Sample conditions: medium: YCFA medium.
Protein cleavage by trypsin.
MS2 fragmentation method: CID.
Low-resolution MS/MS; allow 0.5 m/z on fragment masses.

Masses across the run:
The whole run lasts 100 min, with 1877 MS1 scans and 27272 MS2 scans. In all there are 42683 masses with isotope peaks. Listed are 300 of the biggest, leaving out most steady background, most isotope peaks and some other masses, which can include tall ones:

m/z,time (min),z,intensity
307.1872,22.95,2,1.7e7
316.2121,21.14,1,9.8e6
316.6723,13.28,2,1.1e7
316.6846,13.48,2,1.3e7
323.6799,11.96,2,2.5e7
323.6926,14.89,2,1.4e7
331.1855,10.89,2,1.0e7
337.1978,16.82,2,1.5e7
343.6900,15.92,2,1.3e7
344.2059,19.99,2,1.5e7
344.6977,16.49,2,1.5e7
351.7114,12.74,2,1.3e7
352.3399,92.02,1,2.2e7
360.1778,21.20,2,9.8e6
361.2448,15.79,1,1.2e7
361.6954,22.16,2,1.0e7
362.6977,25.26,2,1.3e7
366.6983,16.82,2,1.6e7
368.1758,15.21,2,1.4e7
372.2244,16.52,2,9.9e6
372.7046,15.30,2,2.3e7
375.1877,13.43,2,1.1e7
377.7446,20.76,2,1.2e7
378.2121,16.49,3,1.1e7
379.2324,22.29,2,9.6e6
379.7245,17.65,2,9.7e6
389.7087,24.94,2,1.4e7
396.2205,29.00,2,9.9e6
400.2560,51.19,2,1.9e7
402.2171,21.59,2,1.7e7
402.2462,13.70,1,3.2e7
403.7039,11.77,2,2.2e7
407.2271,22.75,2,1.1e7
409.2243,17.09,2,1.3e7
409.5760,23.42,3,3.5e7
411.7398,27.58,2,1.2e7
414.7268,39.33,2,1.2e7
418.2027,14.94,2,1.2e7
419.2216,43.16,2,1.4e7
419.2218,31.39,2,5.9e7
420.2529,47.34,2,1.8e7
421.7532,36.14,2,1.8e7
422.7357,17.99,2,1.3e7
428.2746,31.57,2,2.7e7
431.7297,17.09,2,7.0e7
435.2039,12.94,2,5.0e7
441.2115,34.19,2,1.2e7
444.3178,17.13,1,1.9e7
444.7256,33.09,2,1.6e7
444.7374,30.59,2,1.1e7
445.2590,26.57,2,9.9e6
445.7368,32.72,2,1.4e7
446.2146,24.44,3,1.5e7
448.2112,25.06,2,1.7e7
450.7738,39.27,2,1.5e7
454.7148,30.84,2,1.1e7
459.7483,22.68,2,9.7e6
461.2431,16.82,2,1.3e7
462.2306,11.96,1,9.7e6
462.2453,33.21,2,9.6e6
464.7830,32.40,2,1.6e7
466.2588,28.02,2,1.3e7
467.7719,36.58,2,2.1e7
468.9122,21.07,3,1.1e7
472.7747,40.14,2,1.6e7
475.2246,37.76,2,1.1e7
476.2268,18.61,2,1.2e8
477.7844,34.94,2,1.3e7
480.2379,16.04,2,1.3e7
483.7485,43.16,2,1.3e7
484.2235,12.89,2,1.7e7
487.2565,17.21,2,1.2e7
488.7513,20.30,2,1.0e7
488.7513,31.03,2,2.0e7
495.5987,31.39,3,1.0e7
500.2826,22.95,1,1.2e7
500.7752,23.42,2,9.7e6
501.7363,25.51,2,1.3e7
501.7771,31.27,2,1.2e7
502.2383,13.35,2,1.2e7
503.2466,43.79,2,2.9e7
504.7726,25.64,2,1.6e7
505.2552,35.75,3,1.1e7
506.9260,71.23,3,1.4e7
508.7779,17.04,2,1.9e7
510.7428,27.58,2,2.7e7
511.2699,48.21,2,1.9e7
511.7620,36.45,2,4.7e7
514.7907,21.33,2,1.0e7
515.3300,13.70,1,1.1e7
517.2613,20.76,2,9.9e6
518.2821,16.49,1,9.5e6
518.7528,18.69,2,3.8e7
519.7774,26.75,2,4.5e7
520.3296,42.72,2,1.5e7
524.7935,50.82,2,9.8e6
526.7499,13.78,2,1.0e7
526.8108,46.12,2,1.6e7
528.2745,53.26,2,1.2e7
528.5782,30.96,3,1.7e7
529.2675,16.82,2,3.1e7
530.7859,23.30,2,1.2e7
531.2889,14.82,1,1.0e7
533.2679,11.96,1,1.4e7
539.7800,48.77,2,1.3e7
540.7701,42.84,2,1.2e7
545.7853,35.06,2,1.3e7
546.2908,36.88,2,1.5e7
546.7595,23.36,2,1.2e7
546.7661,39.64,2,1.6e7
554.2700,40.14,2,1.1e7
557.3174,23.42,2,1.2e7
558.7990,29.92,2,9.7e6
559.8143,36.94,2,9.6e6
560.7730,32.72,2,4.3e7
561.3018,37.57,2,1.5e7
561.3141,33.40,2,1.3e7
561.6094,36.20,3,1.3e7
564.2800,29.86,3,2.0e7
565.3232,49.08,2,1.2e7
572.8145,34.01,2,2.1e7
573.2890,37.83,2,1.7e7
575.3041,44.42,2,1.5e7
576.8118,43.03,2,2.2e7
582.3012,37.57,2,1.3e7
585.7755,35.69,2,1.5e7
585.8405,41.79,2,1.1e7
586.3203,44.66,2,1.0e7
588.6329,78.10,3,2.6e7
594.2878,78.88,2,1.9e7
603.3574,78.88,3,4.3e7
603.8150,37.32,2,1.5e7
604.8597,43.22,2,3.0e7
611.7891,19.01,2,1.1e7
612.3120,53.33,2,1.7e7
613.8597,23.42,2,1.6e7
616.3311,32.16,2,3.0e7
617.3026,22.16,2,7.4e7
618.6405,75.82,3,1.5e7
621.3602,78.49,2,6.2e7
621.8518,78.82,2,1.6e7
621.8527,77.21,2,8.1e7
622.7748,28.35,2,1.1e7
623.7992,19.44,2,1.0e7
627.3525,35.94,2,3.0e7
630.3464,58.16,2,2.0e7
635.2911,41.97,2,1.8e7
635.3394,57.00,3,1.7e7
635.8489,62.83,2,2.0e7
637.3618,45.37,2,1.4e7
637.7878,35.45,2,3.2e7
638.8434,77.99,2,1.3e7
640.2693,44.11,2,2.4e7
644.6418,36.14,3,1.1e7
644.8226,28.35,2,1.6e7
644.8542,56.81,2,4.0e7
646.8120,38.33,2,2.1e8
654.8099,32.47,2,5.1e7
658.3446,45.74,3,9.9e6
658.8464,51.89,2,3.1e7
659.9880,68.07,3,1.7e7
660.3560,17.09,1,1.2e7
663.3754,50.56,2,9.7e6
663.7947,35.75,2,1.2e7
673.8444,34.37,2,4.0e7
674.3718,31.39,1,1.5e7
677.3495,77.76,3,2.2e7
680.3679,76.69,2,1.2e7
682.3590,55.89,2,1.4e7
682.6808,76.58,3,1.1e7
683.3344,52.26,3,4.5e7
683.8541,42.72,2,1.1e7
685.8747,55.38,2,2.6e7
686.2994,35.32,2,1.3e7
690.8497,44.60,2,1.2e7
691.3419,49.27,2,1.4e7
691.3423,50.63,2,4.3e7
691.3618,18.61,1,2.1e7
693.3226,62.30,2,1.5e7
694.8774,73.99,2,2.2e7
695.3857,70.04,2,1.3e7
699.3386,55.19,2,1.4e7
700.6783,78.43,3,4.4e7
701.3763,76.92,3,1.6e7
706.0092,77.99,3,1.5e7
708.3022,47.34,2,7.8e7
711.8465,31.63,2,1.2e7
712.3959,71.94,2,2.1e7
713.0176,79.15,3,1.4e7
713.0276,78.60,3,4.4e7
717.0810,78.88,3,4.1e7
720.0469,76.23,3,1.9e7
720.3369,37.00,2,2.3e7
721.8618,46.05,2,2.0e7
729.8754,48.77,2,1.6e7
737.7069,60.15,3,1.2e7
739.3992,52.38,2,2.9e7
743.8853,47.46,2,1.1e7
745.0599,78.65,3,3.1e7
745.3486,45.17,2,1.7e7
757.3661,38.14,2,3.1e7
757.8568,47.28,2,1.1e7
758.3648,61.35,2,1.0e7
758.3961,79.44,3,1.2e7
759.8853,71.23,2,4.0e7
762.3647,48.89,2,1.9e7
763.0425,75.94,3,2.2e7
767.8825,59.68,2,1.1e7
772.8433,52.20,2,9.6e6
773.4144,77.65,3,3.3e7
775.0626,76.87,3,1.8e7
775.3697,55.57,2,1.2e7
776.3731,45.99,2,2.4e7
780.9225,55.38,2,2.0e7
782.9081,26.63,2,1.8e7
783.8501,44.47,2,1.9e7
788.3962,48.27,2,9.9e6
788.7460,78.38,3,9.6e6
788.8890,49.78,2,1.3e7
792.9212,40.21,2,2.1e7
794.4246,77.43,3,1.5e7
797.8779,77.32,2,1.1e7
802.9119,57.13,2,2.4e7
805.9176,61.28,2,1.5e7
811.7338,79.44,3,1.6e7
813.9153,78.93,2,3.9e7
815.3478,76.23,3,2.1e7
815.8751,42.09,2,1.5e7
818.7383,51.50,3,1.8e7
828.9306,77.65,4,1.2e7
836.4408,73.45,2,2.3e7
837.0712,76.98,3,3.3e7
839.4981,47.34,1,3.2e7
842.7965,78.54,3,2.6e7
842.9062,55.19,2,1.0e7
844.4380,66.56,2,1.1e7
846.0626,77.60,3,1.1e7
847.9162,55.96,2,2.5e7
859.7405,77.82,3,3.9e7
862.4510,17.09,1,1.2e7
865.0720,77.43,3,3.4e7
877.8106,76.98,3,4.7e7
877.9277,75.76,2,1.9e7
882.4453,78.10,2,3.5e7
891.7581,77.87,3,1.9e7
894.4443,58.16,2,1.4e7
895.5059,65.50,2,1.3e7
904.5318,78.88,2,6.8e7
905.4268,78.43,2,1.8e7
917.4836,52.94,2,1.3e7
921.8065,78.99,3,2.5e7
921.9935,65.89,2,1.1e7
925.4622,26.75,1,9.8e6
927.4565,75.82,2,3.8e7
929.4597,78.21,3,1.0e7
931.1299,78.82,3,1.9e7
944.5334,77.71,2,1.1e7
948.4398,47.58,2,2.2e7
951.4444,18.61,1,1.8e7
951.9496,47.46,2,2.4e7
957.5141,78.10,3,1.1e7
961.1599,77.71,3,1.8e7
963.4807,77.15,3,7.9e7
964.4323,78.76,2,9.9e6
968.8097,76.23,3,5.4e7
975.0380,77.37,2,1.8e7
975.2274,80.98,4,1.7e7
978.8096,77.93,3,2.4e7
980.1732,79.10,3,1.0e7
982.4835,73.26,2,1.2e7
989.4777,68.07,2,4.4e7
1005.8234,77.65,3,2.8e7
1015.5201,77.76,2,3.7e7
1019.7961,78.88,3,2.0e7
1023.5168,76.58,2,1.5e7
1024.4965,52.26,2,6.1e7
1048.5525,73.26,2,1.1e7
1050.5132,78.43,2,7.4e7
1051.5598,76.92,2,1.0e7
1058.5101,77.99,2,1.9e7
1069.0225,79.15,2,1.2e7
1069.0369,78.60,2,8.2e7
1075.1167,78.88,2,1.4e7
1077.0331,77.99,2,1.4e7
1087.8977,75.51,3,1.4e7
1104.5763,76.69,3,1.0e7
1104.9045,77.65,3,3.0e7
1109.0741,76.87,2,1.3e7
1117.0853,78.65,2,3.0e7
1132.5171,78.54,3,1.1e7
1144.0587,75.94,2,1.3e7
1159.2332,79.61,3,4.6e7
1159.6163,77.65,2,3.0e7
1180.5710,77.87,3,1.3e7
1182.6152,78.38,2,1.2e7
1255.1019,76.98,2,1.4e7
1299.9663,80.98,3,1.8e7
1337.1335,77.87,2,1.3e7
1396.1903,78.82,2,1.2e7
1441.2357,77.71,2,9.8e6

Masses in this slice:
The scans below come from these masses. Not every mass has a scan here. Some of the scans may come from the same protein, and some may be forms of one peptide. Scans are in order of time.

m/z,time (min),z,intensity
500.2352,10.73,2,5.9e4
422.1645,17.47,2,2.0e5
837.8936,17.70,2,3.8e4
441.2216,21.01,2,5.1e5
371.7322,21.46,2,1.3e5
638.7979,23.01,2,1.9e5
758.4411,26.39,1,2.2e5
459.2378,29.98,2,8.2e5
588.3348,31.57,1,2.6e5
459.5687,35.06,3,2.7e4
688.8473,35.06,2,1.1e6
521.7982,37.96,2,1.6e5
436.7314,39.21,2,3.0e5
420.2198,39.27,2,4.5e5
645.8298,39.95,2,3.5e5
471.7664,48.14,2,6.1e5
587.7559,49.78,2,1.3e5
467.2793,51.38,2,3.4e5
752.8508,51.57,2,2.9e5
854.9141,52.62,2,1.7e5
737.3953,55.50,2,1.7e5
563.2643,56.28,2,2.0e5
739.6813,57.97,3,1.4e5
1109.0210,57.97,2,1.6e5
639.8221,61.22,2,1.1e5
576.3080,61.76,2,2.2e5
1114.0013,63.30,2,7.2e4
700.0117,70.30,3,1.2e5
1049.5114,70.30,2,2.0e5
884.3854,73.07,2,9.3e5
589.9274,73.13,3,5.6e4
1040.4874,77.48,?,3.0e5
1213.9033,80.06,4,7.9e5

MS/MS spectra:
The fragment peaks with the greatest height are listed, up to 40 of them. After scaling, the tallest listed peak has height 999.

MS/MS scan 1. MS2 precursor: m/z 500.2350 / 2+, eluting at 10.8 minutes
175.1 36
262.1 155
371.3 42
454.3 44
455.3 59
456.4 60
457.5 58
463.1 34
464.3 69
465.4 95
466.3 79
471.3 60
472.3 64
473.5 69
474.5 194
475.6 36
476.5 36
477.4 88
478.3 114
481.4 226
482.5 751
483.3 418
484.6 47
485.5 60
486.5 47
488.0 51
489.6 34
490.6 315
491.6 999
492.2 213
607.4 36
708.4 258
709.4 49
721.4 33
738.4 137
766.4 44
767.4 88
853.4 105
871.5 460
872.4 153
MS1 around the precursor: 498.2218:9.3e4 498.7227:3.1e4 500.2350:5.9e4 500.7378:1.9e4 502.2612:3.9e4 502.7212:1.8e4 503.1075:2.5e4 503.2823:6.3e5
Identified fragments: 491.6 prec-H2O²⁺; 871.5 y7; 708.4 y6; 262.1 y2; 872.4 y7 13C; 738.4 b6; 478.3 y4; 853.4 b7; 709.4 y6 13C; 607.4 y5; 721.4 b6-NH3
Interpretation: KYTESEDK (confident, 99%)
Source protein: Bifunctional NAD(P)H-hydrate repair enzyme (nnrE, A0A1M5ZIQ5, Butyrivibrio fibrisolvens)

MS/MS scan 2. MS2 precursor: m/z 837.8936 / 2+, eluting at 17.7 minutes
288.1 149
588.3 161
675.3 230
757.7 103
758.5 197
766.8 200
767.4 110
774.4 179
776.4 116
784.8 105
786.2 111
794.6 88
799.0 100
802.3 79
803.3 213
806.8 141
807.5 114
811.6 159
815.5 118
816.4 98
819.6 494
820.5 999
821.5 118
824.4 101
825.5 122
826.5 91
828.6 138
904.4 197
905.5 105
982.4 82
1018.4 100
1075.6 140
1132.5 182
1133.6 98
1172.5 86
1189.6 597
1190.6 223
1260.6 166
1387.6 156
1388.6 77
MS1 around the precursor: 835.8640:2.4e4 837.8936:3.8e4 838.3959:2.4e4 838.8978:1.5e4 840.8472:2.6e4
Identified fragments: 1189.6 y13; 675.3 y6; 1190.6 y13 13C; 766.8 y17²⁺; 904.4 y9; 1132.5 y12; 1260.6 y14; 588.3 y5; 1387.6 b17; 288.1 y2; 1075.6 y11; 815.5 y8-H2O; 776.4 y7; 905.5 y9 13C; 824.4 b11-H2O; 1018.4 y10; 1133.6 y12 13C; 1172.5 y13-NH3; 982.4 b13-H2O; 802.3 y18²⁺; 1388.6 b17 13C
Interpretation: AAGTNAGGGNAGTSGQDIR (confident, 99%)
Source protein: Carbohydrate ABC transporter substrate-binding protein, CUT1 family (TC 3.A.1.1.-) (SAMN02745229_01785, A0A1M5YXJ4, Butyrivibrio fibrisolvens)

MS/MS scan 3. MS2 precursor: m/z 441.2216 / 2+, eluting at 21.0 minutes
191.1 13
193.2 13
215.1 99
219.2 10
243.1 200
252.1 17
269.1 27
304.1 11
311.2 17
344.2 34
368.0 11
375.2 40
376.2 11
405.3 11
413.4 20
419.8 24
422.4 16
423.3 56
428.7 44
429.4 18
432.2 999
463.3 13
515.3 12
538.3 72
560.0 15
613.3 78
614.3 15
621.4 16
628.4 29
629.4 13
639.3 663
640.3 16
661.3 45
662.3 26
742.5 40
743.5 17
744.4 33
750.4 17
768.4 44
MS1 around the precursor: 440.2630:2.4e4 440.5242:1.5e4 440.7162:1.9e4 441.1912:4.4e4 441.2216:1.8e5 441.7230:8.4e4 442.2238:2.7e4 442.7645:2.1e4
Identified fragments: 432.2 prec-H2O²⁺; 639.3 y5; 243.1 b2; 215.1 a2; 538.3 y4; 768.4 y6; 375.2 y3; 344.2 b3; 640.3 y5 13C; 376.2 y3 13C
Interpretation: IETYAER (confident, 99%)
Source protein: Acyl-CoA synthetase (AMP-forming)/AMP-acid ligase II (SAMN02745229_00410, A0A1M5SVB4, Butyrivibrio fibrisolvens)

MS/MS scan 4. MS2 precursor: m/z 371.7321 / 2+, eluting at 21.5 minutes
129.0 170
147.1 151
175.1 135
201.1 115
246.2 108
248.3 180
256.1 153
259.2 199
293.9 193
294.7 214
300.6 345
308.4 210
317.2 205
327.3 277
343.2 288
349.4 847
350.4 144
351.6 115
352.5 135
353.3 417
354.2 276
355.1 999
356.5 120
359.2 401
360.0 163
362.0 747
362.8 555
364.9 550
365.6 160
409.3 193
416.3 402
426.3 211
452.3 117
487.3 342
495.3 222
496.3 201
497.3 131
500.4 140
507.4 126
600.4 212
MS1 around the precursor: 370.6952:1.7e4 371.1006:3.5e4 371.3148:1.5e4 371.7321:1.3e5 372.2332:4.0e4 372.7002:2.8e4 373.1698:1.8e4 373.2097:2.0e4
Identified fragments: 416.3 y4; 300.6 y6²⁺; 487.3 y5; 327.3 b4; 600.4 y6; 426.3 b5; 317.2 y3; 256.1 b3; 175.1 y1; 246.2 y2
Interpretation: AALAVAAR (fairly confident, 95%)
Source protein: Bifunctional NAD(P)H-hydrate repair enzyme (nnrE, A0A1M5ZIQ5, Butyrivibrio fibrisolvens)

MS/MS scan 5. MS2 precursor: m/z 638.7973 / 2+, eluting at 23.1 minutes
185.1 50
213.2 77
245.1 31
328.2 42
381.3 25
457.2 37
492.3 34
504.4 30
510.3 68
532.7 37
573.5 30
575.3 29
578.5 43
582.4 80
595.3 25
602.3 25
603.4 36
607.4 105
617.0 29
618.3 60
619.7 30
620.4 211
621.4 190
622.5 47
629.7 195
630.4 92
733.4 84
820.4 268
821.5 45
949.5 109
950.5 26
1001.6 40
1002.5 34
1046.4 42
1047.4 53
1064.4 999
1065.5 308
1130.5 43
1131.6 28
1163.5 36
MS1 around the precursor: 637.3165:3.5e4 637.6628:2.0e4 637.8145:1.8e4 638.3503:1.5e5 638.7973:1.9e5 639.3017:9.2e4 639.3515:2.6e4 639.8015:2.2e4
Identified fragments: 1064.4 y9; 1065.5 y9 13C; 820.4 y7; 629.7 prec-H2O²⁺; 949.5 y8; 733.4 y6; 582.4 y10²⁺; 213.2 b2; 618.3 y5; 1047.4 y9-NH3; 185.1 a2; 821.5 y7 13C; 1130.5 b10; 1046.4 y9-H2O; 328.2 b3; 1001.6 b9; 457.2 b4; 532.7 y9²⁺; 1163.5 y10; 504.4 y4; 1131.6 b10 13C; 950.5 y8 13C
Interpretation: IVDESDNEVEK (confident, 99%)
Source protein: Acyl-CoA synthetase (AMP-forming)/AMP-acid ligase II (SAMN02745229_00410, A0A1M5SVB4, Butyrivibrio fibrisolvens)

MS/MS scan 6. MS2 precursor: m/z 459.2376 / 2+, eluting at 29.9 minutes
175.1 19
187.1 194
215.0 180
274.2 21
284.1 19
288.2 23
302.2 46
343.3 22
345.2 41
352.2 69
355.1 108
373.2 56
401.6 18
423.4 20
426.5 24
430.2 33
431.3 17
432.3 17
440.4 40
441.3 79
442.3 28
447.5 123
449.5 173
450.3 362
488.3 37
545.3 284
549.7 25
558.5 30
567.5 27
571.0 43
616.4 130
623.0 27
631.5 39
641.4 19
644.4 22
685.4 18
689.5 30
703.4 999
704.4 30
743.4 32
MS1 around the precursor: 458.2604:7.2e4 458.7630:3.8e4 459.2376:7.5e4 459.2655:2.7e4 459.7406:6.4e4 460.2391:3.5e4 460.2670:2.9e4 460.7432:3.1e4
Identified fragments: 703.4 y7; 450.3 prec-H2O²⁺; 545.3 y5; 187.1 a2; 215.0 b2; 616.4 y6; 355.1 b4-H2O; 352.2 y7²⁺; 302.2 b3; 345.2 a4; 488.3 y4; 430.2 b5; 743.4 b8; 704.4 y7 13C; 644.4 b7; 284.1 b3-H2O; 685.4 y7-H2O
Interpretation: DVSAGDVVR (confident, 99%)
Source protein: Mannose-1-phosphate guanylyltransferase (SAMN02745229_02884, A0A1M6A542, Butyrivibrio fibrisolvens)

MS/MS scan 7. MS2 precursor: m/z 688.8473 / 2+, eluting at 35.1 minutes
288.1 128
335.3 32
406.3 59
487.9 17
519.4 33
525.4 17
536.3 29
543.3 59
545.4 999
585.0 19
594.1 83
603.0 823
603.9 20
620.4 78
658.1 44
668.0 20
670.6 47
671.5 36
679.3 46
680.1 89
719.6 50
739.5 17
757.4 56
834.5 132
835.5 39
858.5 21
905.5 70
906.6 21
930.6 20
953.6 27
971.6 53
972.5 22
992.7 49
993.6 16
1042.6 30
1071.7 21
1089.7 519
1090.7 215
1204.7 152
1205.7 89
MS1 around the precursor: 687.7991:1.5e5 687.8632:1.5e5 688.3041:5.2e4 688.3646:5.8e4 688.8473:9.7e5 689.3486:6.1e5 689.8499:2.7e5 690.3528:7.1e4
Identified fragments: 545.4 y11²⁺; 603.0 y12²⁺; 1089.7 y11; 1090.7 y11 13C; 1204.7 y12; 834.5 y8; 288.1 b3; 680.1 prec-H2O²⁺; 1205.7 y12 13C; 594.1 y12-H2O²⁺; 620.4 y6; 905.5 y9; 543.3 b6; 406.3 y4; 757.4 b8; 971.6 b10; 719.6 y7; 992.7 y10; 835.5 y8 13C; 519.4 y5; 335.3 y3; 1042.6 b11; 953.6 b10-H2O; 972.5 b10 13C; 1071.7 y11-H2O; 906.6 y9 13C; 858.5 b9; 993.6 y10 13C
Interpretation: TADPSADVTIATSK (confident, 99%)
Source protein: Mannose-1-phosphate guanylyltransferase (SAMN02745229_02884, A0A1M6A542, Butyrivibrio fibrisolvens)

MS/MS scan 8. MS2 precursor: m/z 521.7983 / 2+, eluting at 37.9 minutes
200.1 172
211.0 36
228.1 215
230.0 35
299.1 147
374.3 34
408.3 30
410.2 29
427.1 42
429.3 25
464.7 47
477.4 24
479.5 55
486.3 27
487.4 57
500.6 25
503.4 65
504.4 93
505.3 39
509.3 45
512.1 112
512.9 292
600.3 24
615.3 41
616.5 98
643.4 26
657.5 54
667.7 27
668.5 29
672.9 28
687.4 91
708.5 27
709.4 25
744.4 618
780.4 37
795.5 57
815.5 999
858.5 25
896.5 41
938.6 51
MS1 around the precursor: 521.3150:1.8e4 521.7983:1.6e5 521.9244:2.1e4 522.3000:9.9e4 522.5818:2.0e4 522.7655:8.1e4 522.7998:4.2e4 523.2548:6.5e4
Identified fragments: 815.5 y9; 744.4 y8; 512.9 prec-H2O²⁺; 228.1 b2; 200.1 a2; 299.1 b3; 616.5 y6; 687.4 y7; 487.4 y5; 896.5 b10; 374.3 y4; 408.3 y9²⁺; 410.2 b5-NH3; 708.5 b8-H2O
Interpretation: NLAGAEIGGIK (confident, 99%)
Source protein: Right handed beta helix region (SAMN02745229_01246, A0A1M5X2J8, Butyrivibrio fibrisolvens)

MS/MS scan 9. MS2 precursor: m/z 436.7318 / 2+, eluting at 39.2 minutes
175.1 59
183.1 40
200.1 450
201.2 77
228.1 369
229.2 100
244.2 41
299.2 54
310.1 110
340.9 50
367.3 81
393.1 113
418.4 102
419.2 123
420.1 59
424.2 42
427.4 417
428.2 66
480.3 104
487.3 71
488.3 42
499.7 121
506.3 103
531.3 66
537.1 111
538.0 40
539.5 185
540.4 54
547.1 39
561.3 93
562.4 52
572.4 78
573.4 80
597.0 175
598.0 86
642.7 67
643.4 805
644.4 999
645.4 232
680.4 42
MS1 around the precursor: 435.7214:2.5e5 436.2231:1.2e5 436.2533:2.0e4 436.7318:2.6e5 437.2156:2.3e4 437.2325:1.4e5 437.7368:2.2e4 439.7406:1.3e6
Identified fragments: 643.4 y5; 427.4 prec-H2O²⁺; 393.1 b3; 310.1 y2; 480.3 y4; 506.3 b4; 367.3 y3
Interpretation: QTYLGYK (doubtful, 25%); else INNLNER (doubtful, 20%)
Different peptides fit this precursor.
Source protein: Putative sporulation protein YqfD (RIL182_01957, C7GE82, Roseburia intestinalis), if the peptide is right

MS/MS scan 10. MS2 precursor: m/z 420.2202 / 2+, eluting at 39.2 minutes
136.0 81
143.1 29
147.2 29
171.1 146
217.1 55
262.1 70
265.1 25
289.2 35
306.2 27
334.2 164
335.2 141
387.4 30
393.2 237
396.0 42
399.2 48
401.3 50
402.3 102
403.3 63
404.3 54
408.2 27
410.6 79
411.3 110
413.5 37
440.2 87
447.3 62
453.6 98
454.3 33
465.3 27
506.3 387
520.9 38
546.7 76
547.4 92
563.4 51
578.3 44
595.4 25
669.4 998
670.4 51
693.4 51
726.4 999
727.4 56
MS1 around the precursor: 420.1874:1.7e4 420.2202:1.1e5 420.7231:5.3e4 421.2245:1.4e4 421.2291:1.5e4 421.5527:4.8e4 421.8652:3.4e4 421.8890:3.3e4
Identified fragments: 726.4 y6; 669.4 y5; 506.3 y4; 393.2 y3; 334.2 b3; 171.1 b2; 411.3 prec-H2O²⁺; 136.0 imm. Y; 262.1 y2; 447.3 b4; 727.4 y6 13C; 693.4 b6; 670.4 y5 13C; 578.3 b5; 143.1 a2; 147.2 y1; 306.2 a3
Interpretation: LGYLMDK (confident, 99%)
Source protein: Mannose-1-phosphate guanylyltransferase (SAMN02745229_02884, A0A1M6A542, Butyrivibrio fibrisolvens)

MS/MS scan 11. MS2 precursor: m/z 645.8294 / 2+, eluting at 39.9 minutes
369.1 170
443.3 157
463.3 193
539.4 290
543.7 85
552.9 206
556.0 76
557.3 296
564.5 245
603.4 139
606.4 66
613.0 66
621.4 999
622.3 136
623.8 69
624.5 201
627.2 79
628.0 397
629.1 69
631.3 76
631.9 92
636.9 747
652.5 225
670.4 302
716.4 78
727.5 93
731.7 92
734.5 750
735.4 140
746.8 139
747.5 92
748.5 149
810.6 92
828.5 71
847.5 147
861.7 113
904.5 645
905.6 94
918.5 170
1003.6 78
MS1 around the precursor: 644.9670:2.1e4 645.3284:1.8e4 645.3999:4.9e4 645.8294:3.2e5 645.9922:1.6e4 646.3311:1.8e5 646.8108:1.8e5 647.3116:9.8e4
Identified fragments: 621.4 y7; 734.5 y8; 636.9 prec-H2O²⁺; 904.5 y10; 670.4 b7; 557.3 b6; 539.4 b6-H2O; 564.5 y6; 652.5 b7-H2O; 552.9 y12²⁺; 735.4 y8 13C; 622.3 y7 13C; 905.6 y10 13C; 727.5 b8; 1003.6 y11; 716.4 y8-H2O; 828.5 a9
Interpretation: GETVAVIGESGSGK (tentative, 45%); else GETVAIVGESGSGK (doubtful, 15%); else GETVALVGESGSGK (doubtful, 15%)

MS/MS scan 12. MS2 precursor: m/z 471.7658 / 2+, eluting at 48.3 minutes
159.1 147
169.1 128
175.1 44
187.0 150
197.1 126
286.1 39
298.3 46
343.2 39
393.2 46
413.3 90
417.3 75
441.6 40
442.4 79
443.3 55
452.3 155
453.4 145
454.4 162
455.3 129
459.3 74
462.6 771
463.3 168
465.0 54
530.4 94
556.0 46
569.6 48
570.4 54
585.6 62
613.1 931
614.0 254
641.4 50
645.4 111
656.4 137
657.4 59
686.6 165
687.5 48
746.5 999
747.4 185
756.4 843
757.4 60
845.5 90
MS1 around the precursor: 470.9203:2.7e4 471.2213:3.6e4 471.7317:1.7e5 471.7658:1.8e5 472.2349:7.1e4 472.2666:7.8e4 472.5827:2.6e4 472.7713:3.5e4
Identified fragments: 746.5 y6; 462.6 prec-H2O²⁺; 747.4 y6 13C; 169.1 a2; 197.1 b2; 645.4 y5; 530.4 y4; 413.3 b4; 845.5 y7; 417.3 y3; 298.3 b3; 175.1 y1; 286.1 y2-H2O
Interpretation: PVTDLLER (confident, 99%)
Source protein: Acyl-CoA synthetase (AMP-forming)/AMP-acid ligase II (SAMN02745229_00410, A0A1M5SVB4, Butyrivibrio fibrisolvens)

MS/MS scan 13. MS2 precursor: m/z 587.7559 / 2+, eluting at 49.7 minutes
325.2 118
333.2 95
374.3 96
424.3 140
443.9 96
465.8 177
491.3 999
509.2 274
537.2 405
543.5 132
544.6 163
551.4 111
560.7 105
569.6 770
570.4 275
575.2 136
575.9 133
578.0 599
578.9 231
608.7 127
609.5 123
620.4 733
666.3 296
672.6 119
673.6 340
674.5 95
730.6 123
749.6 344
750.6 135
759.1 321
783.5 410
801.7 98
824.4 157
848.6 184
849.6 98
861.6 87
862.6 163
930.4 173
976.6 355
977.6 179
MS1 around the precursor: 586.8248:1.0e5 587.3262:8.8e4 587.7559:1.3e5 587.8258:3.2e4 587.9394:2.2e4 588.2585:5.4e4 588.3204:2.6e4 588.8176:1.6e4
Identified fragments: 491.3 y4; 620.4 y5; 783.5 y6; 537.2 b4-H2O; 666.3 b5-H2O; 465.8 y7²⁺; 930.4 y7; 824.4 b7-H2O; 374.3 b3-H2O; 333.2 y2
Interpretation: EDFYEGTWK (fairly confident, 95%)
Source protein: Glycosyl transferases group 1 (SAMN02745229_01370, A0A1M5XWP5, Butyrivibrio fibrisolvens)

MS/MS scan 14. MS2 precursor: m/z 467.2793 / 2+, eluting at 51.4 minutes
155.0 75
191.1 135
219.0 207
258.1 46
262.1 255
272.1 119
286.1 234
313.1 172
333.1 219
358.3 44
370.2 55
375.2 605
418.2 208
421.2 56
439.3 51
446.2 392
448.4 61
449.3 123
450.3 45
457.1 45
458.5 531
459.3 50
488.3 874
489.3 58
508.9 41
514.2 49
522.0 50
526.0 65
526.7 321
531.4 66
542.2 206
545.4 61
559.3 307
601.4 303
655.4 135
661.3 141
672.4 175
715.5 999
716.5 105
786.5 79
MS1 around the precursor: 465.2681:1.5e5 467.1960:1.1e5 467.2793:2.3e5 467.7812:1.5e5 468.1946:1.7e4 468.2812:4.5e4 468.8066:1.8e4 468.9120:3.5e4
Identified fragments: 715.5 y6; 488.3 y4; 375.2 y3; 458.5 prec-H2O²⁺; 446.2 b4; 559.3 b5; 601.4 y5; 262.1 y2; 333.1 b3; 418.2 a4; 219.0 b2; 542.2 b5-NH3; 672.4 b6; 655.4 b6-NH3; 191.1 a2; 716.5 y6 13C; 786.5 y7; 531.4 a5; 489.3 y4 13C
Interpretation: FANLLLSR (confident, 99%)
Source protein: Acyl-CoA synthetase (AMP-forming)/AMP-acid ligase II (SAMN02745229_00410, A0A1M5SVB4, Butyrivibrio fibrisolvens)

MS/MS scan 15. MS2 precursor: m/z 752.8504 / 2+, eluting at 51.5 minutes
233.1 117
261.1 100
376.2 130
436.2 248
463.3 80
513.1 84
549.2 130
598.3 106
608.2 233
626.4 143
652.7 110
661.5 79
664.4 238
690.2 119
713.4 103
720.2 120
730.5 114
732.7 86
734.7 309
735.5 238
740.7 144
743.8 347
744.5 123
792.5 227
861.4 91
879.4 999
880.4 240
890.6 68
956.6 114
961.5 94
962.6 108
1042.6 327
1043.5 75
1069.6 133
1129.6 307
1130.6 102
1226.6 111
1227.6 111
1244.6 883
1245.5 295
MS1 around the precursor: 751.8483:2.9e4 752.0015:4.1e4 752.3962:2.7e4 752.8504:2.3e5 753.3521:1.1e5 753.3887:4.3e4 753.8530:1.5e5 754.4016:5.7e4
Identified fragments: 879.4 y8; 1244.6 y11; 743.8 prec-H2O²⁺; 1042.6 y9; 1129.6 y10; 1245.5 y11 13C; 436.2 y4; 880.4 y8 13C; 664.4 y6; 608.2 b5-H2O; 792.5 y7; 626.4 b5; 1069.6 b9; 376.2 b3; 549.2 y5; 233.1 a2; 956.6 b8; 1226.6 y11-H2O; 598.3 a5; 713.4 b6; 1130.6 y10 13C; 261.1 b2 or y2-NH3; 861.4 y8-H2O; 463.3 b4; 1043.5 y9 13C
Interpretation: FIDSYSQDLGTMK (confident, 99%)
Source protein: Stage 0 sporulation protein A homolog (SAMN02745229_00827, A0A1M5V1C0, Butyrivibrio fibrisolvens)

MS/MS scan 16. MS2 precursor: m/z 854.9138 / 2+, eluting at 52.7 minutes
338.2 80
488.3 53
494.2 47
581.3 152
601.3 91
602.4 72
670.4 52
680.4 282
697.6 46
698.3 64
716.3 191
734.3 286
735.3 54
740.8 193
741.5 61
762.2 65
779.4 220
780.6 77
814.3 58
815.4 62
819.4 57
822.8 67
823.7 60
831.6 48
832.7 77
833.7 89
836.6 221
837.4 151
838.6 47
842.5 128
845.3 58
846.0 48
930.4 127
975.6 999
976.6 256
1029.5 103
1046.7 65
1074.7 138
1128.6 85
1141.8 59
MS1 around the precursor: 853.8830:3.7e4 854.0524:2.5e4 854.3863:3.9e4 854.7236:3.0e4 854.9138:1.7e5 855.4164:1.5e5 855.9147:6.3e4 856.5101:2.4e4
Identified fragments: none made
Interpretation: unknown

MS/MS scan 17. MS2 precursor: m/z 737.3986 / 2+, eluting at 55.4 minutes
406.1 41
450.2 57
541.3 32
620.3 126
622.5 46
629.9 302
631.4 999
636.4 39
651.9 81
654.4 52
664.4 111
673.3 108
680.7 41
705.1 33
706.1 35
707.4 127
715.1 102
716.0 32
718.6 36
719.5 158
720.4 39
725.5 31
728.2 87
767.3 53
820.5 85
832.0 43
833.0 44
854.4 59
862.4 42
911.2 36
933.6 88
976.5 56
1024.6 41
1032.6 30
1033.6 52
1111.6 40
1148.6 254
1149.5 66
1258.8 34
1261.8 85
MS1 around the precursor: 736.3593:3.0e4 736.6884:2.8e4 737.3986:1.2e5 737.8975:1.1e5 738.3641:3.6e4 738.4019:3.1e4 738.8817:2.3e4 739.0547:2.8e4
Identified fragments: 629.9 y12²⁺; 707.4 y7; 620.3 y6; 664.4 y13-H2O²⁺; 673.3 y13²⁺; 933.6 y9; 728.2 prec-H2O²⁺; 820.5 y8; 854.4 b9; 450.2 y4; 767.3 b8; 654.4 b7; 1024.6 b11; 1111.6 b12; 636.4 b7-H2O; 1258.8 y12; 541.3 b6; 1032.6 y10
Interpretation: GASPEVILSAVSSEK (fairly confident, 90%)
Source protein: Acyl-CoA synthetase (AMP-forming)/AMP-acid ligase II (SAMN02745229_00410, A0A1M5SVB4, Butyrivibrio fibrisolvens)

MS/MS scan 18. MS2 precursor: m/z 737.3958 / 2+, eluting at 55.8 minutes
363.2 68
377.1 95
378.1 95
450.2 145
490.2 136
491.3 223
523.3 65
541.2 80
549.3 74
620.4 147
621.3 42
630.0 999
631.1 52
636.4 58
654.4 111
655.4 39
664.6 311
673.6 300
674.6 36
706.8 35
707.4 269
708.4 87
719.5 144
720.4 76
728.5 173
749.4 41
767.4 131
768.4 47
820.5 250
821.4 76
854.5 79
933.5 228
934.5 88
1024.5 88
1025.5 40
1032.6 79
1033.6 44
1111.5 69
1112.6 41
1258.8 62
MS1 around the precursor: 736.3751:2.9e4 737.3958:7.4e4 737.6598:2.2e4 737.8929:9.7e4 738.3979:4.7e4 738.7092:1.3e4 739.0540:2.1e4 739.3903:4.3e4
The same precursor as scan 17 and at about the same time. The peaks in common include scan 17's y6, y7, y8, y9, y10, y12, y12²⁺ and y13²⁺.
Identified fragments: 630.0 y12²⁺; 664.6 y13-H2O²⁺; 673.6 y13²⁺; 707.4 y7; 820.5 y8; 933.5 y9; 728.5 prec-H2O²⁺; 620.4 y6; 450.2 y4; 767.4 b8; 654.4 b7; 934.5 y9 13C; 1024.5 b11; 708.4 y7 13C; 541.2 b6; 1032.6 y10; 854.5 b9; 821.4 y8 13C; 549.3 y5; 1111.5 b12; 363.2 y3; 523.3 b6-H2O; 1258.8 y12; 636.4 b7-H2O; 768.4 b8 13C; 1033.6 y10 13C; 621.3 y6 13C; 749.4 b8-H2O; 1112.6 b12 13C; 1025.5 b11 13C; 655.4 b7 13C
Interpretation: GASPEVILSAVSSEK (confident, 99%)
Source protein: Acyl-CoA synthetase (AMP-forming)/AMP-acid ligase II (SAMN02745229_00410, A0A1M5SVB4, Butyrivibrio fibrisolvens)

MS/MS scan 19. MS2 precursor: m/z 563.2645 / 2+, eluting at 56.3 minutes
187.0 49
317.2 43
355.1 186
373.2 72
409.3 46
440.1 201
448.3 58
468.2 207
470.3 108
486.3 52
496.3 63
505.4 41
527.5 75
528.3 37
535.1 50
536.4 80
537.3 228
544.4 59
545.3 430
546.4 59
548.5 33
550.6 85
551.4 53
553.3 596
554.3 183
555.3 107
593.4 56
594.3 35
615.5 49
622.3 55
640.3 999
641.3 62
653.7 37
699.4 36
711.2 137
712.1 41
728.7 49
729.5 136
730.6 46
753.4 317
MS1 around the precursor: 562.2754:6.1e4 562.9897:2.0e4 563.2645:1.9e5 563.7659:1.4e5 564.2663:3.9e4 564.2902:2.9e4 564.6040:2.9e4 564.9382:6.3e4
Identified fragments: 640.3 y6; 553.3 y5; 753.4 y7; 468.2 b4-H2O; 355.1 b3-H2O; 470.3 y8²⁺; 373.2 b3; 496.3 y4; 641.3 y6 13C; 622.3 y6-H2O; 486.3 b4; 187.0 b2; 409.3 y3; 699.4 b7-H2O
Interpretation: EGWLSGSFDK (confident, 99%)
Source protein: Glycosyl transferases group 1 (SAMN02745229_01370, A0A1M5XWP5, Butyrivibrio fibrisolvens)

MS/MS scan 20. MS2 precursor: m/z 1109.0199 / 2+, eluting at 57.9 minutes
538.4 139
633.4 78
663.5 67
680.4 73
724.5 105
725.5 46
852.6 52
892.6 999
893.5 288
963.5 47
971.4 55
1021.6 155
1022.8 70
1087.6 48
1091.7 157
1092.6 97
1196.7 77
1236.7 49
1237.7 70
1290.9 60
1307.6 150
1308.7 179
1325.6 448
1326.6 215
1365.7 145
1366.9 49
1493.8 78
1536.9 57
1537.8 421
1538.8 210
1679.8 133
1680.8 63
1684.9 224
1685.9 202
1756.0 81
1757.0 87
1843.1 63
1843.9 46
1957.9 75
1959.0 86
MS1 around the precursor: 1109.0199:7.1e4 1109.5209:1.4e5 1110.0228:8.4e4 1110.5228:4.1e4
Identified fragments: 892.6 y8; 1325.6 b12; 1537.8 y14; 893.5 y8 13C; 1684.9 y15; 1326.6 b12 13C; 1538.8 y14 13C; 1685.9 y15 13C; 1308.7 b12-NH3; 1091.7 y10-NH3 or b10-H2O; 1021.6 y9; 1307.6 b12-H2O; 1365.7 y12; 538.4 y4; 1679.8 b16; 724.5 y6; 1757.0 y16 13C; 1959.0 b18 13C; 1756.0 y16; 1493.8 b14; 1196.7 b11; 1957.9 b18; 680.4 b6; 1022.8 y9 13C; 663.5 b6-NH3; 1680.8 b16 13C; 1843.1 b17; 852.6 b8; 1236.7 y11; 1366.9 y12 13C; 963.5 b9-H2O; 725.5 y6 13C; 1843.9 b17 13C
Interpretation: LYNAAFGDEQSEPASVYDIK (confident, 99%)
Source protein: Bifunctional NAD(P)H-hydrate repair enzyme (nnrE, A0A1M5ZIQ5, Butyrivibrio fibrisolvens)

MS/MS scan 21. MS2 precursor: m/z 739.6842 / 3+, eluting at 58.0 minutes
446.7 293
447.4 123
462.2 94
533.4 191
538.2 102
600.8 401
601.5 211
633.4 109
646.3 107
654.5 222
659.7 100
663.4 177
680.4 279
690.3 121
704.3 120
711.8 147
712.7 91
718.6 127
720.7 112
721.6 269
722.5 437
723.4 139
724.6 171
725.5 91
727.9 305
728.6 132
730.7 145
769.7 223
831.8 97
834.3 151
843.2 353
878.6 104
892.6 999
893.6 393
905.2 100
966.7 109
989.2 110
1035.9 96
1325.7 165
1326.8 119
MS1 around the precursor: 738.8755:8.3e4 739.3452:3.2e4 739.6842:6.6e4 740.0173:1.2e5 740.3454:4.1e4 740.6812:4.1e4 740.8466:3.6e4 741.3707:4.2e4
Same neutral mass as scan 20, at another charge and at about the same time. The peaks in common include scan 20's b6, b12, y4, y6 and y8.
Identified fragments: 892.6 y8; 893.6 y8 13C; 843.2 y15²⁺; 680.4 b6; 769.7 y14²⁺; 654.5 b12-H2O²⁺; 533.4 b5; 663.4 b12²⁺ or b6-NH3; 724.6 y6; 1325.7 b12; 711.8 b13²⁺; 1326.8 b12 13C; 878.6 y16²⁺; 538.2 y4; 905.2 y17-H2O²⁺; 462.2 b4; 725.5 y6 13C
Interpretation: LYNAAFGDEQSEPASVYDIK (fairly confident, 90%)
Source protein: Bifunctional NAD(P)H-hydrate repair enzyme (nnrE, A0A1M5ZIQ5, Butyrivibrio fibrisolvens)

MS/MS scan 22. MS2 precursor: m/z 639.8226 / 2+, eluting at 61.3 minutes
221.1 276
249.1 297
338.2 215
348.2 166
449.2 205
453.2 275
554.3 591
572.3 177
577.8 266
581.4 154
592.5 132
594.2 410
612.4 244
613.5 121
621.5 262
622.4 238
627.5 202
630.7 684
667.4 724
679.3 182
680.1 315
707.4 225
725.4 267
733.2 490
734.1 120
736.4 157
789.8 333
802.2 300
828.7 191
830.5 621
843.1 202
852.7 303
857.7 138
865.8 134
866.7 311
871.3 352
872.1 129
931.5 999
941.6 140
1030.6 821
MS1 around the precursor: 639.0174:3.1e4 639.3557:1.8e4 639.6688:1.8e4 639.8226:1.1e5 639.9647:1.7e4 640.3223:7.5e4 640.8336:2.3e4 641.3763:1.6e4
Identified fragments: 931.5 y7; 1030.6 y8; 667.4 y5; 630.7 prec-H2O²⁺; 830.5 y6; 554.3 y4; 249.1 b2; 221.1 a2; 453.2 y3; 725.4 b6; 612.4 b5; 707.4 b6-H2O; 338.2 y2; 449.2 b4; 348.2 b3; 941.6 b8; 613.5 b5 13C
Interpretation: TFVTYLTDYR (confident, 99%)
Source protein: Stage 0 sporulation protein A homolog (SAMN02745229_00827, A0A1M5V1C0, Butyrivibrio fibrisolvens)

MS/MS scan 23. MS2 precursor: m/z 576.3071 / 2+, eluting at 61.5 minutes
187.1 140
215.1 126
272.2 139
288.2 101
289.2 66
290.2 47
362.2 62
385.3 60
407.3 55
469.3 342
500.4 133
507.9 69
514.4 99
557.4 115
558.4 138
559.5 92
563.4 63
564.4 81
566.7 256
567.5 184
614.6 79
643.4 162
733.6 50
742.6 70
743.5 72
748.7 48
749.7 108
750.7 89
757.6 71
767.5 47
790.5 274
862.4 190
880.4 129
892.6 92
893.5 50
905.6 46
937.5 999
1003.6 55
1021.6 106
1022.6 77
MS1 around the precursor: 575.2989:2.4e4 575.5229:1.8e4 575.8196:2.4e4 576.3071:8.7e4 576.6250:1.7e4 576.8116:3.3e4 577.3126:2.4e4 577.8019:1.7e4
Identified fragments: 937.5 y7; 469.3 y7²⁺; 790.5 y6; 862.4 b7-H2O; 643.4 y5; 187.1 a2; 272.2 y2; 880.4 b7; 215.1 b2; 514.4 y4; 362.2 b3; 385.3 y3; 767.5 b6
Interpretation: TIFFEEIPR (confident, 99%)
Source protein: Acyl-CoA synthetase (AMP-forming)/AMP-acid ligase II (SAMN02745229_00410, A0A1M5SVB4, Butyrivibrio fibrisolvens)

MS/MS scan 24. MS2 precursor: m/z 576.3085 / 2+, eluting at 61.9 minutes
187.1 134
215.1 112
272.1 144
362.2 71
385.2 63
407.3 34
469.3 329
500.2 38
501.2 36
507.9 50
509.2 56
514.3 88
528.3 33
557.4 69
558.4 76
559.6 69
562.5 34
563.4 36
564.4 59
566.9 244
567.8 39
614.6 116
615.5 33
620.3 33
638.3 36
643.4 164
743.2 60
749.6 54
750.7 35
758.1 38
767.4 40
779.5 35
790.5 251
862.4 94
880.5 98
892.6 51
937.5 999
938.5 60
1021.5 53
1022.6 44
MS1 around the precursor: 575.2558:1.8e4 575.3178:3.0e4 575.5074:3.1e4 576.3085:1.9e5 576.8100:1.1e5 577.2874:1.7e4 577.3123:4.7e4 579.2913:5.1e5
The same precursor as scan 23 and at about the same time. Recurring here: that scan's b7, y2, y3, y4, y5, y6, y7 and y7²⁺.
Identified fragments: 937.5 y7; 469.3 y7²⁺; 790.5 y6; 643.4 y5; 272.1 y2; 187.1 a2; 215.1 b2; 880.5 b7; 862.4 b7-H2O; 514.3 y4; 362.2 b3; 385.2 y3; 938.5 y7 13C; 509.2 b4; 767.4 b6; 638.3 b5; 620.3 b5-H2O
Interpretation: TIFFEEIPR (confident, 99%)
Source protein: Acyl-CoA synthetase (AMP-forming)/AMP-acid ligase II (SAMN02745229_00410, A0A1M5SVB4, Butyrivibrio fibrisolvens)

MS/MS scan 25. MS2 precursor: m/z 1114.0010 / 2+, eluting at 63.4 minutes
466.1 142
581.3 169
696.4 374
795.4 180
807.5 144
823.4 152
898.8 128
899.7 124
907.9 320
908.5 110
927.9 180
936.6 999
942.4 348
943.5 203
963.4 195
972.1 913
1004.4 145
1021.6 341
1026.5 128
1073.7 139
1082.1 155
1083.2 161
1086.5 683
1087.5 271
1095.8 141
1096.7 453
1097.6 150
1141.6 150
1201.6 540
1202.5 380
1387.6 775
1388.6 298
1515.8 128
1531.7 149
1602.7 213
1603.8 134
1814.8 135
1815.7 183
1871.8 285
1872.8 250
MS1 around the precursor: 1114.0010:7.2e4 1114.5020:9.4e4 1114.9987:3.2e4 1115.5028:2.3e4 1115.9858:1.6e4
Identified fragments: 936.6 y17²⁺; 972.1 y18²⁺; 1387.6 y12; 1086.5 y10; 1201.6 y11; 1202.5 y11 13C; 696.4 y6; 942.4 y8; 1021.6 y19²⁺; 907.9 y16²⁺; 1388.6 y12 13C; 1871.8 y17; 1087.5 y10 13C; 1872.8 y17 13C; 1602.7 y14; 943.5 y8 13C; 1815.7 y16 13C; 795.4 y7; 581.3 y5; 823.4 b9-NH3; 1141.6 b11; 1531.7 b15; 466.1 y4; 1814.8 y16; 1603.8 y14 13C; 1026.5 b10; 1515.8 y13
Interpretation: GQVAGPDSQWDGSFVDDYGVK (confident, 99%)
Source protein: DUF4367 domain-containing protein (SAMN02745229_03984, A0A1M6FWX0, Butyrivibrio fibrisolvens)

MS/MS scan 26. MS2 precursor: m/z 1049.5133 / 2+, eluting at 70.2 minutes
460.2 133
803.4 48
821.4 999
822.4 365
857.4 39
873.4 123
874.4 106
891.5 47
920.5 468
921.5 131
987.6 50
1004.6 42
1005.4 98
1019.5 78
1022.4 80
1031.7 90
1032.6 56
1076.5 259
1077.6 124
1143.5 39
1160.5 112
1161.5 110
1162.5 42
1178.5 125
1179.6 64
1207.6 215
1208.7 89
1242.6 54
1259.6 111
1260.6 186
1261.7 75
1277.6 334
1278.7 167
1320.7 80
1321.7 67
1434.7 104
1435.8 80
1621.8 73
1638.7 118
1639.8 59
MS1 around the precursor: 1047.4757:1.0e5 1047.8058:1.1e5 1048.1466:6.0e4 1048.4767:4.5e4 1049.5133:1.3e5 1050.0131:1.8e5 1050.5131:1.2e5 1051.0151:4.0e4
Identified fragments: 821.4 y7; 920.5 y8; 822.4 y7 13C; 1277.6 b12; 1076.5 y10; 1207.6 y11; 1260.6 b12-NH3; 1278.7 b12 13C; 460.2 y4; 921.5 y8 13C; 1178.5 b11; 1077.6 y10 13C; 873.4 b8-H2O; 1638.7 b15; 1160.5 b11-H2O; 1259.6 b12-H2O; 1434.7 y13; 1005.4 b9-NH3; 1208.7 y11 13C; 1435.8 y13 13C; 1022.4 b9; 1320.7 y12; 1019.5 y9; 1261.7 b12-NH3 13C; 1621.8 b15-NH3; 1321.7 y12 13C; 1179.6 b11 13C; 1639.8 b15 13C; 803.4 y7-H2O; 891.5 b8; 1004.6 b9-H2O
Interpretation: EGSYNLNLMGVVPTYPSEK (fairly confident, 90%)
Source protein: Mannose-1-phosphate guanylyltransferase (SAMN02745229_02884, A0A1M6A542, Butyrivibrio fibrisolvens)

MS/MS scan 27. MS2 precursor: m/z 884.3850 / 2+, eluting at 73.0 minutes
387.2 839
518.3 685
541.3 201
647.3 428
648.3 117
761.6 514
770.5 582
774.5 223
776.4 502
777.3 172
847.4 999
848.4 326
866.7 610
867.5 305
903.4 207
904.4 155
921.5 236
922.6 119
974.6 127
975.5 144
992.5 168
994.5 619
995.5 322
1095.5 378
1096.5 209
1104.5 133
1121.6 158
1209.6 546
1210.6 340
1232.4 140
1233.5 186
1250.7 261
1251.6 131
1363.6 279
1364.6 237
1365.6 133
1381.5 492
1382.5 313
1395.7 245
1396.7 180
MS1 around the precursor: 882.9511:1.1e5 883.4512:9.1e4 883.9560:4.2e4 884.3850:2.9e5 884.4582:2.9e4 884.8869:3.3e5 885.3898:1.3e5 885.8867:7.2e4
Identified fragments: 847.4 y7; 387.2 y3; 518.3 y4; 994.5 y8; 770.5 y13²⁺; 1209.6 y10; 776.4 y6; 1381.5 b12; 647.3 y5; 1095.5 y9; 1210.6 y10 13C; 848.4 y7 13C; 995.5 y8 13C; 1382.5 b12 13C; 1363.6 b12-H2O; 1250.7 b11; 1395.7 y11; 921.5 b8; 774.5 b7; 1096.5 y9 13C; 903.4 b8-H2O; 541.3 b5-H2O; 1233.5 b11-NH3; 1396.7 y11 13C; 777.3 y6 13C; 992.5 b9; 1121.6 b10; 975.5 b9-NH3; 1104.5 b10-NH3; 1251.6 b11 13C; 922.6 b8 13C; 648.3 y5 13C
Interpretation: DIGSWNTFAEEMPDR (confident, 99%)
Source protein: Mannose-1-phosphate guanylyltransferase (SAMN02745229_02884, A0A1M6A542, Butyrivibrio fibrisolvens)

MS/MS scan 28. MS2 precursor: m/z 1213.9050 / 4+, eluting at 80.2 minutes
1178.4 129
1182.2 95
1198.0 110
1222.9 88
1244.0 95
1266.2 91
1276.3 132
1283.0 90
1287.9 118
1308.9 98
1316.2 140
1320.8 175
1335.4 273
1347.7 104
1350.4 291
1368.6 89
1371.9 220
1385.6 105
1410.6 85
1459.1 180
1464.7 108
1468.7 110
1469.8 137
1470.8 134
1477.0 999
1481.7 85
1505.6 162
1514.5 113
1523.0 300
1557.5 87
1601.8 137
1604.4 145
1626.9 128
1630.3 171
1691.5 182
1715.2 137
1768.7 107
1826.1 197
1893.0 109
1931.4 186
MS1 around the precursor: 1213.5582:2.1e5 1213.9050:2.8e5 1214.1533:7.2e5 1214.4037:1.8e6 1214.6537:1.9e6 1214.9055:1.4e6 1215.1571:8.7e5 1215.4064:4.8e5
Identified fragments: none made
Interpretation: unknown

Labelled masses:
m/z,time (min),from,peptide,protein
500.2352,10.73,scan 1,KYTESEDK,nnrE
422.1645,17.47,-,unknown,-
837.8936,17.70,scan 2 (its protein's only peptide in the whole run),AAGTNAGGGNAGTSGQDIR,"Carbohydrate ABC transporter substrate-binding protein, CUT1 family (TC 3.A.1.1.-) (A0A1M5YXJ4) (rests on one peptide)"
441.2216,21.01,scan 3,IETYAER,Acyl-CoA synthetase (AMP-forming)/AMP-acid ligase II (A0A1M5SVB4)
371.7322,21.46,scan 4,AALAVAAR,nnrE
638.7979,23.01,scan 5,IVDESDNEVEK,Acyl-CoA synthetase (AMP-forming)/AMP-acid ligase II (A0A1M5SVB4)
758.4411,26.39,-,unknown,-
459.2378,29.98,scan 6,DVSAGDVVR,Mannose-1-phosphate guanylyltransferase (A0A1M6A542)
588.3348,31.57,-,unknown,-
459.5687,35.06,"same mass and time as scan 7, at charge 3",TADPSADVTIATSK,Mannose-1-phosphate guanylyltransferase (A0A1M6A542)
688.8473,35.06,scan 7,TADPSADVTIATSK,Mannose-1-phosphate guanylyltransferase (A0A1M6A542)
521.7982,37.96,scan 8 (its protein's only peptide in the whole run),NLAGAEIGGIK,Right handed beta helix region (A0A1M5X2J8) (rests on one peptide)
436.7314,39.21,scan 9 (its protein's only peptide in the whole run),QTYLGYK (only a guess),"Putative sporulation protein YqfD (C7GE82), if the peptide is right (rests on one peptide)"
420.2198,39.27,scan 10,LGYLMDK,Mannose-1-phosphate guanylyltransferase (A0A1M6A542)
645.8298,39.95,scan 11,GETVAVIGESGSGK (only a guess),-
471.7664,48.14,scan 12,PVTDLLER,Acyl-CoA synthetase (AMP-forming)/AMP-acid ligase II (A0A1M5SVB4)
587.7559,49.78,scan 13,EDFYEGTWK,Glycosyl transferases group 1 (A0A1M5XWP5)
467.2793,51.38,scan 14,FANLLLSR,Acyl-CoA synthetase (AMP-forming)/AMP-acid ligase II (A0A1M5SVB4)
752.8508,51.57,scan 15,FIDSYSQDLGTMK,Stage 0 sporulation protein A homolog (A0A1M5V1C0)
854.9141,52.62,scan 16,unknown,-
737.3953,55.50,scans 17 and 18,GASPEVILSAVSSEK,Acyl-CoA synthetase (AMP-forming)/AMP-acid ligase II (A0A1M5SVB4)
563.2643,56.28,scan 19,EGWLSGSFDK,Glycosyl transferases group 1 (A0A1M5XWP5)
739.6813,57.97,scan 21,LYNAAFGDEQSEPASVYDIK,nnrE
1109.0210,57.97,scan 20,LYNAAFGDEQSEPASVYDIK,nnrE
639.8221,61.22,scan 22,TFVTYLTDYR,Stage 0 sporulation protein A homolog (A0A1M5V1C0)
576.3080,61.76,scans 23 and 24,TIFFEEIPR,Acyl-CoA synthetase (AMP-forming)/AMP-acid ligase II (A0A1M5SVB4)
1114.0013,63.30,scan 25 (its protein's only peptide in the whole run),GQVAGPDSQWDGSFVDDYGVK,DUF4367 domain-containing protein (A0A1M6FWX0) (rests on one peptide)
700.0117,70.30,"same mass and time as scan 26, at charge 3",EGSYNLNLMGVVPTYPSEK,Mannose-1-phosphate guanylyltransferase (A0A1M6A542)
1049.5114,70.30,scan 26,EGSYNLNLMGVVPTYPSEK,Mannose-1-phosphate guanylyltransferase (A0A1M6A542)
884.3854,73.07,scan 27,DIGSWNTFAEEMPDR,Mannose-1-phosphate guanylyltransferase (A0A1M6A542)
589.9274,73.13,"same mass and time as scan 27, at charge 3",DIGSWNTFAEEMPDR,Mannose-1-phosphate guanylyltransferase (A0A1M6A542)
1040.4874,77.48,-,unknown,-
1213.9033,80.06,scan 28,unknown,-

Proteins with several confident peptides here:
- Scans 1, 4, 20 and 21: 3 peptides of Bifunctional NAD(P)H-hydrate repair enzyme (nnrE, A0A1M5ZIQ5, Butyrivibrio fibrisolvens). These scans cover residues 32-39, 385-392 and 406-425 of its 536 residues.
- Scans 3, 5, 12, 14, 17, 18, 23 and 24: 6 peptides of Acyl-CoA synthetase (AMP-forming)/AMP-acid ligase II (SAMN02745229_00410, A0A1M5SVB4, Butyrivibrio fibrisolvens). These scans cover residues 2-9, 65-72, 138-144, 258-272, 371-381 and 509-517 of its 544 residues.
- Scans 6, 7, 10, 26 and 27: 5 peptides of Mannose-1-phosphate guanylyltransferase (SAMN02745229_02884, A0A1M6A542, Butyrivibrio fibrisolvens). These scans cover residues 51-64, 138-156, 202-208, 255-269 and 393-401 of its 440 residues.
- Scans 13 and 19: 2 peptides of Glycosyl transferases group 1 (SAMN02745229_01370, A0A1M5XWP5, Butyrivibrio fibrisolvens). These scans cover residues 33-42 and 225-233 of its 449 residues.
- Scans 15 and 22: 2 peptides of Stage 0 sporulation protein A homolog (SAMN02745229_00827, A0A1M5V1C0, Butyrivibrio fibrisolvens). These scans cover residues 345-357 and 470-479 of its 531 residues.